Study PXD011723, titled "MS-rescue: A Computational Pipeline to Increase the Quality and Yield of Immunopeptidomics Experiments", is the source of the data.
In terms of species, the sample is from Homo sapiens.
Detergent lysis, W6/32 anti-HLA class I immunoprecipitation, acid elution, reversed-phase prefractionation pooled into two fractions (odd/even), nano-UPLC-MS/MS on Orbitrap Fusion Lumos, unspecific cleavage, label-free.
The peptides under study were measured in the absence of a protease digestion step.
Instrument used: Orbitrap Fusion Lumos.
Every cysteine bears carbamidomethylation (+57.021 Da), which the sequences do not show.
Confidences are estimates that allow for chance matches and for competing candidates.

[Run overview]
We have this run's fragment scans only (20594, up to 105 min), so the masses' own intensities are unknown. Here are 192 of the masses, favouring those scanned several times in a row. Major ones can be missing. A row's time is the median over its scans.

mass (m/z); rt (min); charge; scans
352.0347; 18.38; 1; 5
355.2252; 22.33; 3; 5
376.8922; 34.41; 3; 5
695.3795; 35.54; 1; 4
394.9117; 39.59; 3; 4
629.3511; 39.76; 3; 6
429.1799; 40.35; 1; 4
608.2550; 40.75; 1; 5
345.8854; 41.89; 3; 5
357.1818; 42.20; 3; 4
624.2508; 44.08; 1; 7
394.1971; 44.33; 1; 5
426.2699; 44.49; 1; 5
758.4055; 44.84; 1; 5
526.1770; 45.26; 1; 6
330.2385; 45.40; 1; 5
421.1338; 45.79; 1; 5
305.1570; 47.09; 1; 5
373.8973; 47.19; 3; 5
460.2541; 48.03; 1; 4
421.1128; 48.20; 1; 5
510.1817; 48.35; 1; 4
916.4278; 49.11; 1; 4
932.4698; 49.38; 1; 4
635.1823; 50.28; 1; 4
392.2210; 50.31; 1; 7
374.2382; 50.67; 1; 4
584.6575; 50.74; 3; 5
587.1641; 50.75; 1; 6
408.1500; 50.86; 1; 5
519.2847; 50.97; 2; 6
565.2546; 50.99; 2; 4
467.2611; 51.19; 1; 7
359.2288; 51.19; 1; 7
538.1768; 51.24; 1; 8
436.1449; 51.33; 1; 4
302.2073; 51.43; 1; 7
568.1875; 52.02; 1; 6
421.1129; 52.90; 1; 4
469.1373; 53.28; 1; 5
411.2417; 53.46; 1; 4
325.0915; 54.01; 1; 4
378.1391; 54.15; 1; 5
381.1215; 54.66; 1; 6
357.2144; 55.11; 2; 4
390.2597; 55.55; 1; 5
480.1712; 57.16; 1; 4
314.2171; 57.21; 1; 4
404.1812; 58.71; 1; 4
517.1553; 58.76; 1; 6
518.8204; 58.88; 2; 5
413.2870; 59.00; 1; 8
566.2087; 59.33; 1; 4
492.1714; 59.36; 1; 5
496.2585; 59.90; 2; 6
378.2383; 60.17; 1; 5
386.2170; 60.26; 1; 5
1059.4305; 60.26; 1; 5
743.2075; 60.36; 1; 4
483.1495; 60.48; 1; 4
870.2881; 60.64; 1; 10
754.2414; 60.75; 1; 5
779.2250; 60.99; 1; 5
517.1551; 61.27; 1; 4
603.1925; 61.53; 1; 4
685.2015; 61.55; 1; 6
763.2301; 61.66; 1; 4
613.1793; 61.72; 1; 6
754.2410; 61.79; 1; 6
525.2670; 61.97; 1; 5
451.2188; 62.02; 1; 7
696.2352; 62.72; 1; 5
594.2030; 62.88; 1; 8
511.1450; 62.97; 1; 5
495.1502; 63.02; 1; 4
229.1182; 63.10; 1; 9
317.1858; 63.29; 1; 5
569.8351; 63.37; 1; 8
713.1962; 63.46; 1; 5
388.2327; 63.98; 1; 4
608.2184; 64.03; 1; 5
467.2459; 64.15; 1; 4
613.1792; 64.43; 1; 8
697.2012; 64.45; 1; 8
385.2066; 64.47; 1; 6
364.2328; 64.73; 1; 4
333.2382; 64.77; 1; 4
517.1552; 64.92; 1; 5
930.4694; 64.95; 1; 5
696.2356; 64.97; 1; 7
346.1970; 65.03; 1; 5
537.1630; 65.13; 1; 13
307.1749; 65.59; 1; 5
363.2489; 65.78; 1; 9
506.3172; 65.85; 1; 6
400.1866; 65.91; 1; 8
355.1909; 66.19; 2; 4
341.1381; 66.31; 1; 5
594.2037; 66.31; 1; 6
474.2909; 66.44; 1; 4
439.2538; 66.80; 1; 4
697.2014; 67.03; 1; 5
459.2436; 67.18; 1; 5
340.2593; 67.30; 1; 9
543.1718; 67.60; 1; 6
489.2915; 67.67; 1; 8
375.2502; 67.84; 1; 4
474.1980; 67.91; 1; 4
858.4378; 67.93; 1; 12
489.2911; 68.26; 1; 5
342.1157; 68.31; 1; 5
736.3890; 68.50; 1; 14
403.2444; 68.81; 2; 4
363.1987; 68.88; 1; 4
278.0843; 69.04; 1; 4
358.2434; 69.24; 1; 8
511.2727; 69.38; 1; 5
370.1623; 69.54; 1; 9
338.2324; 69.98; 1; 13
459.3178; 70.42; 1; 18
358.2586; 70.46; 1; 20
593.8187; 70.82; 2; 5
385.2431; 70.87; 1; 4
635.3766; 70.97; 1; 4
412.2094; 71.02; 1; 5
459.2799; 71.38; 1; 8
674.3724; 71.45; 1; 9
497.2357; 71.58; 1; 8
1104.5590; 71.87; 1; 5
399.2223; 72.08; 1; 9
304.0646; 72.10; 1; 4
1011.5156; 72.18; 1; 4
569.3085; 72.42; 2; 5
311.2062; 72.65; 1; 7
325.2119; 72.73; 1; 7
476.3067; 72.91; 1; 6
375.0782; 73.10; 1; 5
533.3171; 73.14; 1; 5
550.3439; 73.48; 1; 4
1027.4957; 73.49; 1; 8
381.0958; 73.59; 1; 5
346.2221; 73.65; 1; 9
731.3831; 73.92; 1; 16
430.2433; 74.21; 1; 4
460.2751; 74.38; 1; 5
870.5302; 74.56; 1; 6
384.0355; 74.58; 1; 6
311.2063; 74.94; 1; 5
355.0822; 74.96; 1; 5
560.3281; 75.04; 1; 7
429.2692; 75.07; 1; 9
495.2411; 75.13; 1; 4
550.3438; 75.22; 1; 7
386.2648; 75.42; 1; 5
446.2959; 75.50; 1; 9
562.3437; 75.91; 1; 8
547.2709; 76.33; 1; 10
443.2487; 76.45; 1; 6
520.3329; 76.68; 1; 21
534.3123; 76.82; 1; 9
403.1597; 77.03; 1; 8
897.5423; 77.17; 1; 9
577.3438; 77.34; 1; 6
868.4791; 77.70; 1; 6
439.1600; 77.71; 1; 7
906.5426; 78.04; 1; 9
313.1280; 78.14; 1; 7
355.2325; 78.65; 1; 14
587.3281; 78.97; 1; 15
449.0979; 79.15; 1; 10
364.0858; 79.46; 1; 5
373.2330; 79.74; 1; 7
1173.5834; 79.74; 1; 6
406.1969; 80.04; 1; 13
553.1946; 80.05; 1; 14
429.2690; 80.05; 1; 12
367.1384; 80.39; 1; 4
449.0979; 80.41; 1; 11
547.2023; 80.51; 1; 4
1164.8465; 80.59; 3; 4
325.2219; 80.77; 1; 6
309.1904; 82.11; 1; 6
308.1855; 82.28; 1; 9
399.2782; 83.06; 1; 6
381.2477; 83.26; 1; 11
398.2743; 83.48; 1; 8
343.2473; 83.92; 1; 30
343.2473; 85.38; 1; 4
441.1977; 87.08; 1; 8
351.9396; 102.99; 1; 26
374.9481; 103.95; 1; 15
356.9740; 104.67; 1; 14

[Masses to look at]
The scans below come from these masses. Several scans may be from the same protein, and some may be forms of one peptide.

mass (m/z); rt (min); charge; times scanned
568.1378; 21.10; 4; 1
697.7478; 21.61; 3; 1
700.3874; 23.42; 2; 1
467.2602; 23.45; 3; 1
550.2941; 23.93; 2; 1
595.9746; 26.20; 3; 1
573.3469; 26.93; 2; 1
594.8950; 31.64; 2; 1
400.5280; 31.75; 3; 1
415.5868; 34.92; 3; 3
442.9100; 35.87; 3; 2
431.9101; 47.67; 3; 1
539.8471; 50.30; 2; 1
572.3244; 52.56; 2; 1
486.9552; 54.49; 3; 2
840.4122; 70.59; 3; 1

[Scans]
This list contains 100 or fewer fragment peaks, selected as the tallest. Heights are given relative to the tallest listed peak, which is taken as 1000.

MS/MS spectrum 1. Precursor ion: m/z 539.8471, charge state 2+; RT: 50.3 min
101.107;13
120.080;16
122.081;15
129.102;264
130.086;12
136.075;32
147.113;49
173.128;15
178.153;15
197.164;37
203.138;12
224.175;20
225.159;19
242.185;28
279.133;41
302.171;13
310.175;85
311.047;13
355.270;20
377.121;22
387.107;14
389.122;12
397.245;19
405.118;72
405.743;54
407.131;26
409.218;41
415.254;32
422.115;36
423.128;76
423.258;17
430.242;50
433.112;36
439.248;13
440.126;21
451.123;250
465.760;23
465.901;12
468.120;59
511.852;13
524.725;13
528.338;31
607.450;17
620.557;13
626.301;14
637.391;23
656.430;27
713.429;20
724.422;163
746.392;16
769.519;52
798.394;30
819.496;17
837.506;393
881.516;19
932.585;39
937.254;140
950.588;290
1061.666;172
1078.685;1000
Peak assignments: y1 +K (147.113); y2 +Y (310.175); y3 +I (423.258); y5 +TL (637.391); y6 +S (724.422); y7 +I (837.506); y8 +L (950.588); b2 +KL (242.185); b3 +I (355.270); b6 +STL (656.430); b7 +I (769.519); b8 +Y (932.585); y1-H2O (129.102); y1-NH3 (130.086); y7-H2O (819.496); b2-H2O (224.175); b2-NH3 (225.159); a1 (101.107); precursor (1078.685); int. IST (302.171); int. LIST (415.254); imm Y (136.075)
Top candidate: KLISTLIYK (very high)
From: Exportin-1 (XPO1, O14980)

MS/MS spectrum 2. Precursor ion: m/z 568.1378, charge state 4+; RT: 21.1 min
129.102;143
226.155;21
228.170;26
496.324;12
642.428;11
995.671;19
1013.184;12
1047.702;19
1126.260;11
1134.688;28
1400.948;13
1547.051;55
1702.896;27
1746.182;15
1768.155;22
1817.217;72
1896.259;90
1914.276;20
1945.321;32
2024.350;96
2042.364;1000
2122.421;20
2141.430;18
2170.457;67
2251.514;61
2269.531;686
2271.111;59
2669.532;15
Peak assignments: y6 (642.428); y9 +PKK (995.671); y14 (1547.051); y16 +AK (1746.182); y17 +A (1817.217); y18 +K (1945.321); y19 +P (2042.364); y20 +K (2170.457); b2 +VK (228.170); b10 (1047.702); y1-H2O (129.102); precursor (2269.531); int. KP (226.155); int. PKAAK (496.324)
Top candidate: VKPKAAKPKVVKPKKAAPKKK (high)
From: Histone H1.2 (H1-2, P16403)

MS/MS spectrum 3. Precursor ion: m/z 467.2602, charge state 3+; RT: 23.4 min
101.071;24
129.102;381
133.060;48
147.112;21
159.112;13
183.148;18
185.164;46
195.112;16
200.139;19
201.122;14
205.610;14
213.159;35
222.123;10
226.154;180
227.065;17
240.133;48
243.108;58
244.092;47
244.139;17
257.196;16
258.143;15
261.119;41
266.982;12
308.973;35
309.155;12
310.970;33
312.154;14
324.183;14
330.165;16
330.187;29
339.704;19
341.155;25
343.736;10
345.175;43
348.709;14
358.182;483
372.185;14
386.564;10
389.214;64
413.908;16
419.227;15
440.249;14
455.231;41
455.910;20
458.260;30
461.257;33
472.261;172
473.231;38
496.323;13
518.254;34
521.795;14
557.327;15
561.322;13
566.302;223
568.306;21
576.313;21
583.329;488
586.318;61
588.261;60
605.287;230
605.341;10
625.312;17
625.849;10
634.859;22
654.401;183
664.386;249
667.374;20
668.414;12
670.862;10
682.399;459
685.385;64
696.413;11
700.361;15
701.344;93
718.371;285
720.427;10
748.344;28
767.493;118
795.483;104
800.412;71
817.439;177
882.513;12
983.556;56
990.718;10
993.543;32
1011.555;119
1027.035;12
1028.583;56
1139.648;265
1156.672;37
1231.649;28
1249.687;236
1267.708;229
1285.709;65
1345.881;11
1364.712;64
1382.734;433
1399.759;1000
Peak assignments: y1 +N (133.060); y2 +Q (261.119); y3 +K (389.214); y3++ (195.112); y4 +E (518.254); y5 +S (605.287); y6 +L (718.371); y7 +V (817.439); y9++ +PK (521.795); b2 +RS (244.139); b3 +N (358.182); b4 +P (455.231); b5 +K (583.329); b6 +V (682.399); b7 +L (795.483); b8 +S (882.513); b9 +E (1011.555); b10 +K (1139.648); b11 +Q (1267.708); y2-H2O (243.108); y2-NH3 (244.092); y3-NH3 (372.185); y5-NH3 (588.261); y6-H2O (700.361); y6-NH3 (701.344); y7-NH3 (800.412); b3-NH3 (341.155); b5-NH3 (566.302); b6-H2O (664.386); b9-H2O (993.543); b10-H2O++ (561.322); b11-H2O (1249.687); b11-NH3++ (625.849); a3 (330.187); a6 (654.401); a9 (983.556); precursor-H2O+++ (461.257); precursor (1399.759); int. VL-CO (185.164); int. LS (201.122); int. VL (213.159); int. PK (226.154); int. EK-H2O (240.133); int. EK (258.143); int. LSE-H2O (312.154); int. LSE (330.165); int. SEK (345.175); int. LSEK (458.260); int. SEKQ (473.231); imm Q (101.071)
Top candidate: RSNPKVLSEKQN (very high)
From: rRNA-processing protein UTP23 homolog (UTP23, Q9BRU9)

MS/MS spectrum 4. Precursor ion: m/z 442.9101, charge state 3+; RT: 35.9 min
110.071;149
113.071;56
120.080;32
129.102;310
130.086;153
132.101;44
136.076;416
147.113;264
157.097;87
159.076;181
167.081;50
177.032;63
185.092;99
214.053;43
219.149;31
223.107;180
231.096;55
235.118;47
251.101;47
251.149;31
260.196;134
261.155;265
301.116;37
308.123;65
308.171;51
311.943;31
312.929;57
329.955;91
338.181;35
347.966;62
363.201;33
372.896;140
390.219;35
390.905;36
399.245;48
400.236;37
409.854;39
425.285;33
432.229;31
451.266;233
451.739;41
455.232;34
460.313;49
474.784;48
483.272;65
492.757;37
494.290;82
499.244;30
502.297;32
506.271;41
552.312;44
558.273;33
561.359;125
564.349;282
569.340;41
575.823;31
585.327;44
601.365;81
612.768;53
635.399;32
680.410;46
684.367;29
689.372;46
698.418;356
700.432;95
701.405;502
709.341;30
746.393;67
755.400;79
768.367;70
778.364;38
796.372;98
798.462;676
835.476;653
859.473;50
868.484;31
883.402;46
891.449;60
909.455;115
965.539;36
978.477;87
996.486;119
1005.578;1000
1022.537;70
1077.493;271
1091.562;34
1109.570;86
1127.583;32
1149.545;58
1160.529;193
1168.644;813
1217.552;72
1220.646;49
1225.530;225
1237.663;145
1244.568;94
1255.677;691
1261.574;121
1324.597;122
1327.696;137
Peak assignments: y1 +K (147.113); y2 +L (260.196); y4 +SL (460.313); y5 +T (561.359); y6 +H (698.418); y7 +H (835.476); y8++ +L (474.784); y9 +G (1005.578); y10 +Y (1168.644); y10+++ (390.219); y11 +S (1255.677); b2 +AS (159.076); y1-H2O (129.102); y1-NH3 (130.086); y6-H2O (680.410); y9-H2O++ (494.290); y10-H2O++ (575.823); y11-H2O (1237.663); int. SY-CO (223.107); int. SY (251.101); int. LH (251.149); int. SYG (308.123); int. GLH (308.171); imm H (110.071); imm Y (136.076)
Top candidate: ASYGLHHTSLLK (very high)
From: Sphingomyelin phosphodiesterase 4 (SMPD4, Q9NXE4)

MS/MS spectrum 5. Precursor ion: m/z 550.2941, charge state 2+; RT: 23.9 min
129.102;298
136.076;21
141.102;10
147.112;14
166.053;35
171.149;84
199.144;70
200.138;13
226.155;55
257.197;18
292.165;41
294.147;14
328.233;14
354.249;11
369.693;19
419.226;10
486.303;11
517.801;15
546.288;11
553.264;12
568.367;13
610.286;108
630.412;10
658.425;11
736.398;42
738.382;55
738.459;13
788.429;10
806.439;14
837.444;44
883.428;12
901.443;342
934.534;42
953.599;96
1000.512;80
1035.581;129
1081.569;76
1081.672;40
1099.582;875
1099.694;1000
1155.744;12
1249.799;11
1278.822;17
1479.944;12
Peak assignments: y1 +M(ox) (166.053); y2 +K (294.147); y5 +TGT (553.264); y6 +G (610.286); y7 +K (738.382); y7++ (369.693); y8 +Y (901.443); y9 +V (1000.512); b2 +VV (199.144); b8 (806.439); b9 +K (934.534); y6-CH4SO (546.288); y8-CH4SO (837.444); y8-H2O (883.428); b8-H2O (788.429); a2 (171.149); precursor (1099.582); imm Y (136.076)
Top candidate: VVYKGTGTKM(ox) (very high)
From: Serine/threonine-protein kinase SBK1 (SBK1, Q52WX2)

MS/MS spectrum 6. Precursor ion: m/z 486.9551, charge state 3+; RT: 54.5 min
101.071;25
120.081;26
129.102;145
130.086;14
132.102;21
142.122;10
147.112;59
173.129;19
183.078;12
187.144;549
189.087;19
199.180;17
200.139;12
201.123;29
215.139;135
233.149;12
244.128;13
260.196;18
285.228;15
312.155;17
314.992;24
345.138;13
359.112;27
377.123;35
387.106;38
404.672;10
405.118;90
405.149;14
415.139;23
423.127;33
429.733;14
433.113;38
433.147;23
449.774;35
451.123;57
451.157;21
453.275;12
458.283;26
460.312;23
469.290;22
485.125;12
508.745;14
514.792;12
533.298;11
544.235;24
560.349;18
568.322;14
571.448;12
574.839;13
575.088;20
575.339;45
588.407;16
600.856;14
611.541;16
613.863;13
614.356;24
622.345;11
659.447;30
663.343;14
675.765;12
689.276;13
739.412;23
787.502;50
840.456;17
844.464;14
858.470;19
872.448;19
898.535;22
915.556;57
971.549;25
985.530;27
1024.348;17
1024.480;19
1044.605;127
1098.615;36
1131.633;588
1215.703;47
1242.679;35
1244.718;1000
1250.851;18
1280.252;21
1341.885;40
Peak assignments: y1 +K (147.112); y2 +L (260.196); y3++ +L (187.144); y4 +S (460.312); y5 +K (588.407); y6 +A (659.447); y7 +Q (787.502); y8 +Q (915.556); y8++ (458.283); y9 +E (1044.605); y10 +S (1131.633); y11 +I (1244.718); y12+++ +I (453.275); b2 +TI (215.139); y1-H2O (129.102); y1-NH3 (130.086); y8-NH3 (898.535); y8-NH3++ (449.774); y11-H2O++ (613.863); int. IS-CO (173.129); int. AK (200.139); int. IS (201.123); int. SEQ (345.138); imm Q (101.071)
Top candidate: TIISEQQAKSLLK (very high)
From: Signal transducer and activator of transcription 5A (STAT5A, P42229) (or a close relative)

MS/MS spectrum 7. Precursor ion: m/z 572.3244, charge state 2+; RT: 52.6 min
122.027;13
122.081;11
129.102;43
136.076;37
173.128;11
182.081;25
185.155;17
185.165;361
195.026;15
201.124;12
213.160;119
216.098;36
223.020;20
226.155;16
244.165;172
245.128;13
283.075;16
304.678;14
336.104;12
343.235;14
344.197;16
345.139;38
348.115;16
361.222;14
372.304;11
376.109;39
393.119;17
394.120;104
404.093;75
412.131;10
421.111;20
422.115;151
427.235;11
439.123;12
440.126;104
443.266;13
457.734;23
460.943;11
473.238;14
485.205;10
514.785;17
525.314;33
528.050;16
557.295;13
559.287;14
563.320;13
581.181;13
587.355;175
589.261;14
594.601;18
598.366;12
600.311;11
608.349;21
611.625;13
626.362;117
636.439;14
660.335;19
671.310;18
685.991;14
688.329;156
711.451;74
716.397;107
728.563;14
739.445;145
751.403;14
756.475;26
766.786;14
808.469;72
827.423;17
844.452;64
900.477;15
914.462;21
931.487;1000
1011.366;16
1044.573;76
Peak assignments: y2 +PK (244.165); y3 +V (343.235); y5 +PF (587.355); y6 +E (716.397); y7 +Q (844.452); y8 +S (931.487); y9 +I (1044.573); b2 +VI (213.160); b5 +SQE (557.295); b8 +PFV (900.477); y1-H2O (129.102); y2-H2O (226.155); y7-NH3 (827.423); y8-NH3 (914.462); y8-NH3++ (457.734); a2 (185.165); precursor-H2O++ (563.320); int. IS-CO (173.128); int. IS (201.124); int. SQ (216.098); int. PF (245.128); int. PFV (344.197); int. SQE (345.139); int. EPFV (473.238)
Top candidate: VISQEPFVPK (very high)
From: Targeting protein for Xklp2 (TPX2, Q9ULW0)

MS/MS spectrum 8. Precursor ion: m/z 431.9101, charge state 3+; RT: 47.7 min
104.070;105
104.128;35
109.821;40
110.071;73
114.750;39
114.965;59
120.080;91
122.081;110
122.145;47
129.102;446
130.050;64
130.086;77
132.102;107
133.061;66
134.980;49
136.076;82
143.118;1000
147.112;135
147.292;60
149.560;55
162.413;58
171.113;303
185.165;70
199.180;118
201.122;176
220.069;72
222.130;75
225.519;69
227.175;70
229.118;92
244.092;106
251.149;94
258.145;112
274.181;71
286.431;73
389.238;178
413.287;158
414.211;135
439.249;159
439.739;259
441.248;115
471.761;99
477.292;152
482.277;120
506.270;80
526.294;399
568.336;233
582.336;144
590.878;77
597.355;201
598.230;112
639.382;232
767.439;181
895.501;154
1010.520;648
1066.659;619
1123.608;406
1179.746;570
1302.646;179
Peak assignments: y1 +K (147.112); y3 +LE (389.238); y4 +H (526.294); y5 +I (639.382); y6 +Q (767.439); y7 +Q (895.501); y8 +D (1010.520); y9 +L (1123.608); b2 +AV (171.113); y1-H2O (129.102); y1-NH3 (130.086); y2-H2O (258.145); y7-H2O++ (439.249); y7-NH3++ (439.739); a2 (143.118); int. LD-CO (201.122); int. LD (229.118); int. DQ (244.092); int. IH (251.149); imm H (110.071)
Top candidate: AVLDQQIHLEK (very high)
From: Tubulin epsilon and delta complex protein 2 (TEDC2, Q7L2K0)

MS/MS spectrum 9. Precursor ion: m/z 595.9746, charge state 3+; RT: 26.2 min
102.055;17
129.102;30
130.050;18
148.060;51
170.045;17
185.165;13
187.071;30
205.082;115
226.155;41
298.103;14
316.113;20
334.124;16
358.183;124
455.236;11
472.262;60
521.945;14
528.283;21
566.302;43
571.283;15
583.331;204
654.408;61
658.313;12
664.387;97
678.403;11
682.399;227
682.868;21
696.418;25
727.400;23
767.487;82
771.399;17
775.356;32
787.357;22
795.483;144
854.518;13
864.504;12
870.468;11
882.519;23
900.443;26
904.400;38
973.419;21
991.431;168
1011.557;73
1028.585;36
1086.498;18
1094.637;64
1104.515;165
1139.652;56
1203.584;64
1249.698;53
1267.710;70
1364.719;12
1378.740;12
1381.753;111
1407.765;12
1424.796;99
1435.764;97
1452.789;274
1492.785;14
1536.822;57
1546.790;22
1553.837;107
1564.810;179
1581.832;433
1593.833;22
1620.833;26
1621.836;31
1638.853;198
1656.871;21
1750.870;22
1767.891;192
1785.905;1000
Against scan 3, this peptide measures about 386.14 Da heavier. Shared peaks include scan 3's b4, b5, b6, b7, b8, b9, b10 and b11. Moved by the same mass: that scan's y3 to 775.356 (y7 here), y4 to 904.400 (y8 here), y5 to 991.431 (y9 here), y6 to 1104.515 (y10 here), y7 to 1203.584 (y11 here).
Peak assignments: y1 +E (148.060); y2 +G (205.082); y3 +E (334.124); y7 (775.356); y8 +E (904.400); y9 +S (991.431); y10 +L (1104.515); y11 +V (1203.584); b3 +RSN (358.183); b4 +P (455.236); b5 +K (583.331); b6 +V (682.399); b7 +L (795.483); b8 +S (882.519); b9 +E (1011.557); b10 +K (1139.652); b11 +Q (1267.710); b12 +N (1381.753); b13 +A (1452.789); b14 +E (1581.832); b15 +G (1638.853); y1-H2O (130.050); y2-H2O (187.071); y3-H2O (316.113); y9-H2O (973.419); y10-H2O (1086.498); b5-NH3 (566.302); b6-H2O (664.387); b8-H2O (864.504); b11-H2O (1249.698); b12-NH3 (1364.719); b12-NH3++ (682.868); b13-NH3 (1435.764); b14-NH3 (1564.810); b15-H2O (1620.833); b15-NH3 (1621.836); a6 (654.408); a7 (767.487); a8 (854.518); a13 (1424.796); a14 (1553.837); precursor (1785.905); int. PK (226.155); imm E (102.055)
Top candidate: RSNPKVLSEKQNAEGE (very high)
From: rRNA-processing protein UTP23 homolog (UTP23, Q9BRU9)

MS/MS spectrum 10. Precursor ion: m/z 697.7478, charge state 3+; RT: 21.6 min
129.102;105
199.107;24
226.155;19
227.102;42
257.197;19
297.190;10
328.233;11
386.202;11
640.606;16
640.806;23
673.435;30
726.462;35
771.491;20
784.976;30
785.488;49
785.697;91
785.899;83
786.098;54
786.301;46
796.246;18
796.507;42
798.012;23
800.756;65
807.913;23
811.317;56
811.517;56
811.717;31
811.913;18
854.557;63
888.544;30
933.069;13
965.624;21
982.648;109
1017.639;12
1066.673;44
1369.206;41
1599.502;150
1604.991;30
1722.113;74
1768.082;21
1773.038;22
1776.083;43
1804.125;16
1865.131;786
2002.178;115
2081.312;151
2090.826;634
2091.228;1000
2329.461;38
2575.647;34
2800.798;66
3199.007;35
Peak assignments: y10 (1017.639); y16++ (784.976); y18 +AK (1768.082); y19 +P (1865.131); y19++ (933.069); b2 +PE (227.102); b18 (1773.038); b20 +TK (2002.178); a2 (199.107); precursor (2091.228); int. PAK (297.190); int. KKA (328.233)
Top candidate: PEPAKSAPAPKKGSKKAVTKA (high)
From: Histone H2B type 1-K (H2BC12, O60814) (or a close relative)

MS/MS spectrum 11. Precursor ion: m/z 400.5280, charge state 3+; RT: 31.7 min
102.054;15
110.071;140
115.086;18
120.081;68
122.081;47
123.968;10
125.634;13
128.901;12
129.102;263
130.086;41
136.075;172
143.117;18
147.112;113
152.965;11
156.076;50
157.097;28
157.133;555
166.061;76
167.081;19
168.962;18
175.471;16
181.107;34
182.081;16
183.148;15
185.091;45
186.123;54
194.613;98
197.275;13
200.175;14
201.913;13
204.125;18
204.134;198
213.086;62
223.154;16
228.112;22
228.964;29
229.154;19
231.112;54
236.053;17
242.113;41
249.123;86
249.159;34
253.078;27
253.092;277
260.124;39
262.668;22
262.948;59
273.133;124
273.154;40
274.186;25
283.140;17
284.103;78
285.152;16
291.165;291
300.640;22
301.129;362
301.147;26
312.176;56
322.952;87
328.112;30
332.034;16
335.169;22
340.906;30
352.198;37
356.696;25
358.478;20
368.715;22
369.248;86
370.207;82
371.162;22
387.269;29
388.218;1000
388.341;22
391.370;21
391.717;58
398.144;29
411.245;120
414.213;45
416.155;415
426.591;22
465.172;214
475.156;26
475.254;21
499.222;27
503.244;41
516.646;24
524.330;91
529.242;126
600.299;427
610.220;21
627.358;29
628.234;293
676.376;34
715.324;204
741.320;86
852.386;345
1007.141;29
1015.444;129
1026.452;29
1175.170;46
Peak assignments: y1 +K (147.112); y2 +G (204.134); y3 +S (291.165); y4 +P (388.218); y4++ (194.613); y5 +D (503.244); y6 +P (600.299); y7 +D (715.324); y8 +H (852.386); y9 +Y (1015.444); b5++ (300.640); y1-H2O (129.102); y1-NH3 (130.086); y2-H2O (186.123); y3-H2O (273.154); y4-H2O (370.207); y9-H2O++ (499.222); a2 (157.133); int. PS-CO (157.097); int. PS-H2O (167.081); int. PS (185.091); int. DP (213.086); int. PSG (242.113); int. HD (253.092); int. YH-CO (273.133); int. YH (301.129); int. DPD (328.112); int. LYH (414.213); int. YHD (416.155); int. HDPD (465.172); int. LYHD (529.242); imm H (110.071); imm Y (136.075)
Top candidate: ALYHDPDPSGK (very high)
From: Transportin-3 (TNPO3, Q9Y5L0)

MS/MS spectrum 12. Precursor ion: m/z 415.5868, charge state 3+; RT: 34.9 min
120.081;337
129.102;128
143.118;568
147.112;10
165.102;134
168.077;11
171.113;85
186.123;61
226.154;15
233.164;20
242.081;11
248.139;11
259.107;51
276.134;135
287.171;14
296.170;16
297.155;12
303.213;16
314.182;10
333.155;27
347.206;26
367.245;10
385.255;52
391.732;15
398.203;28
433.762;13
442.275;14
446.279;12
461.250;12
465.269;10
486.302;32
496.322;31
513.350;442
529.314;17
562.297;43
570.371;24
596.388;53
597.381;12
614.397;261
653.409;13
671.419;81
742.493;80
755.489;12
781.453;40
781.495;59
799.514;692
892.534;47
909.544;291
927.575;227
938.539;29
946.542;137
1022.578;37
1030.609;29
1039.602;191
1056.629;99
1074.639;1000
Peak assignments: y1 +K (147.112); y2 +R (303.213); y4 +PL (513.350); y5 +T (614.397); y6 +K (742.493); y7 +G (799.514); y8 +Q (927.575); y9 +F (1074.639); b2 +GL (171.113); y1-H2O (129.102); y4-NH3 (496.322); y5-H2O (596.388); y9-H2O (1056.629); y9-NH3++ (529.314); a2 (143.118); int. GK (186.123); int. FQ-CO (248.139); int. FQ (276.134); int. GKT (287.171); int. QGK (314.182); int. FQG (333.155); int. PLR (367.245); int. FQGK (461.250); imm F (120.081)
Top candidate: GLFQGKTPLRK (very high)
From: Targeting protein for Xklp2 (TPX2, Q9ULW0)

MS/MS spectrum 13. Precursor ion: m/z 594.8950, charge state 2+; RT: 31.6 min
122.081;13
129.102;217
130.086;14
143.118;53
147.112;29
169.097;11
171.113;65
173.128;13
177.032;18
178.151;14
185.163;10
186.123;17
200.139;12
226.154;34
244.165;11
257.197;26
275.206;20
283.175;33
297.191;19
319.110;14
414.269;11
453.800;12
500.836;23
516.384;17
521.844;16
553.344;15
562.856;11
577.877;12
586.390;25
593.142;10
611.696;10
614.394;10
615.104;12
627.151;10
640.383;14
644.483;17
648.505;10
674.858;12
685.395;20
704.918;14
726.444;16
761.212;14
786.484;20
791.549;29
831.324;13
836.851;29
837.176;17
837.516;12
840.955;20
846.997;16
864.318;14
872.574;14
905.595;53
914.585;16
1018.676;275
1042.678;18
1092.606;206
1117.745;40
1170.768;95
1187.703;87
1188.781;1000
Peak assignments: y1 +K (147.112); y2 +K (275.206); y4 +LK (516.384); y5 +K (644.483); y6 +F (791.549); y7 +N (905.595); y8 +L (1018.676); y9 +V (1117.745); b2 +AV (171.113); b7 (786.484); b8 +K (914.585); b9 +K (1042.678); b9++ (521.844); y1-H2O (129.102); y1-NH3 (130.086); y2-H2O (257.197); a2 (143.118); precursor-NH3++ (586.390); precursor (1188.781)
Top candidate: AVLNFKLKKK (very high)
From: Small integral membrane protein 7 (SMIM7, Q9BQ49)

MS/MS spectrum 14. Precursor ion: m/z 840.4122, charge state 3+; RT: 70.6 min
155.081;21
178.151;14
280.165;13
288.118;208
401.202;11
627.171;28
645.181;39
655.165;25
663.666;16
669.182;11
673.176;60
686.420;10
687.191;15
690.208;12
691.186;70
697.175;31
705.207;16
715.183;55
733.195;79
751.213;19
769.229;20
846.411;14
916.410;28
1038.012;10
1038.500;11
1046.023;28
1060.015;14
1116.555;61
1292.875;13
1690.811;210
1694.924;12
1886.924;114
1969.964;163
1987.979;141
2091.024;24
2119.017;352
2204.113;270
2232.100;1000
Peak assignments: y3 +PGD (288.118); y4 +L (401.202); b9 (916.410); b16 (1690.811); b18 +PV (1886.924); b19 +T (1987.979); b20 +M (2119.017); b20++ (1060.015); b21 +L (2232.100); b21++ (1116.555); b19-H2O (1969.964); a20 (2091.024); a21 (2204.113); int. PG (155.081)
Top candidate: AASRSQAEDVRVEGSFPVTMLPGD (high)
From: Isocitrate dehydrogenase [NAD] subunit beta, mitochondrial (IDH3B, O43837)

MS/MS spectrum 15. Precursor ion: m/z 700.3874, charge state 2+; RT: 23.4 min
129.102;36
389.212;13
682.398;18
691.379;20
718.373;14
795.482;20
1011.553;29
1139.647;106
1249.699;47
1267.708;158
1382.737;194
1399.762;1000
The same neutral mass as scan 3, at another charge and at about the same time. The peaks in common include scan 3's b6, b7, b9, b10, b11, y3 and y6.
Peak assignments: y3 +KQN (389.212); y6 +LSE (718.373); b6 (682.398); b7 +L (795.482); b9 +SE (1011.553); b10 +K (1139.647); b11 +Q (1267.708); b11-H2O (1249.699); precursor-H2O++ (691.379); precursor (1399.762)
Top candidate: RSNPKVLSEKQN (high)
From: rRNA-processing protein UTP23 homolog (UTP23, Q9BRU9)

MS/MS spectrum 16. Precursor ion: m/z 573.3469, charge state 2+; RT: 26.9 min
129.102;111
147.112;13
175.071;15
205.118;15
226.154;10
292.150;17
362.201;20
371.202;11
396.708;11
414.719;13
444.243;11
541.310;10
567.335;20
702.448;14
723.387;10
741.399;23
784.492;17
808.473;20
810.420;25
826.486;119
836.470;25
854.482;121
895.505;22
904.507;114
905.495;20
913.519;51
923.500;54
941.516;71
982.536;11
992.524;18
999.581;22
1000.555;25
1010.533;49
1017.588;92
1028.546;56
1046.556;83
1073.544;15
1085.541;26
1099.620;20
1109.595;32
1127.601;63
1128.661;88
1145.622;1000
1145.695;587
Peak assignments: y1 +K (147.112); y3 +SQ (362.201); y6 +KVI (702.448); y8 +SD (904.507); y9 +I (1017.588); b4 (444.243); b7 +KVI (784.492); b9 +SQ (999.581); y1-H2O (129.102); y9-NH3 (1000.555)
Top candidate: KISDKVISQK (high)
From: Unconventional myosin-VIIb (MYO7B, Q6PIF6)

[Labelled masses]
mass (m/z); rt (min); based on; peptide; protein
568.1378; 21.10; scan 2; VKPKAAKPKVVKPKKAAPKKK; H1-2
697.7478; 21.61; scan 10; PEPAKSAPAPKKGSKKAVTKA; H2BC12 (or a close relative)
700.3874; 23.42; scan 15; RSNPKVLSEKQN; UTP23
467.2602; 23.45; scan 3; RSNPKVLSEKQN; UTP23
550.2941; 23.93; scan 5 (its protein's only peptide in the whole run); VVYKGTGTKM(ox); SBK1 (rests on one peptide)
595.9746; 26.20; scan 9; RSNPKVLSEKQNAEGE; UTP23
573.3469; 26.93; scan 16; KISDKVISQK; MYO7B
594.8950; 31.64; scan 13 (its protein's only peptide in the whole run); AVLNFKLKKK; SMIM7 (rests on one peptide)
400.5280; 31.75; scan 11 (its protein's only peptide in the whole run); ALYHDPDPSGK; TNPO3 (rests on one peptide)
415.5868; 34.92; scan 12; GLFQGKTPLRK; TPX2
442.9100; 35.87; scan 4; ASYGLHHTSLLK; SMPD4
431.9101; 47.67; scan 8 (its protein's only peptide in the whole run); AVLDQQIHLEK; TEDC2 (rests on one peptide)
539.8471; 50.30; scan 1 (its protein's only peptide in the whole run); KLISTLIYK; XPO1 (rests on one peptide)
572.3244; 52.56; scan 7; VISQEPFVPK; TPX2
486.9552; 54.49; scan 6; TIISEQQAKSLLK; STAT5A (or a close relative)
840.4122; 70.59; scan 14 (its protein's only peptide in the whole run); AASRSQAEDVRVEGSFPVTMLPGD; IDH3B (rests on one peptide)

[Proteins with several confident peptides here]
- Scans 3, 9 and 15: 2 peptides of rRNA-processing protein UTP23 homolog (UTP23, Q9BRU9). These scans cover residues 234-249 of its 249 residues.
- Scans 7 and 12: 2 peptides of Targeting protein for Xklp2 (TPX2, Q9ULW0). These scans cover residues 53-63 and 632-641 of its 747 residues.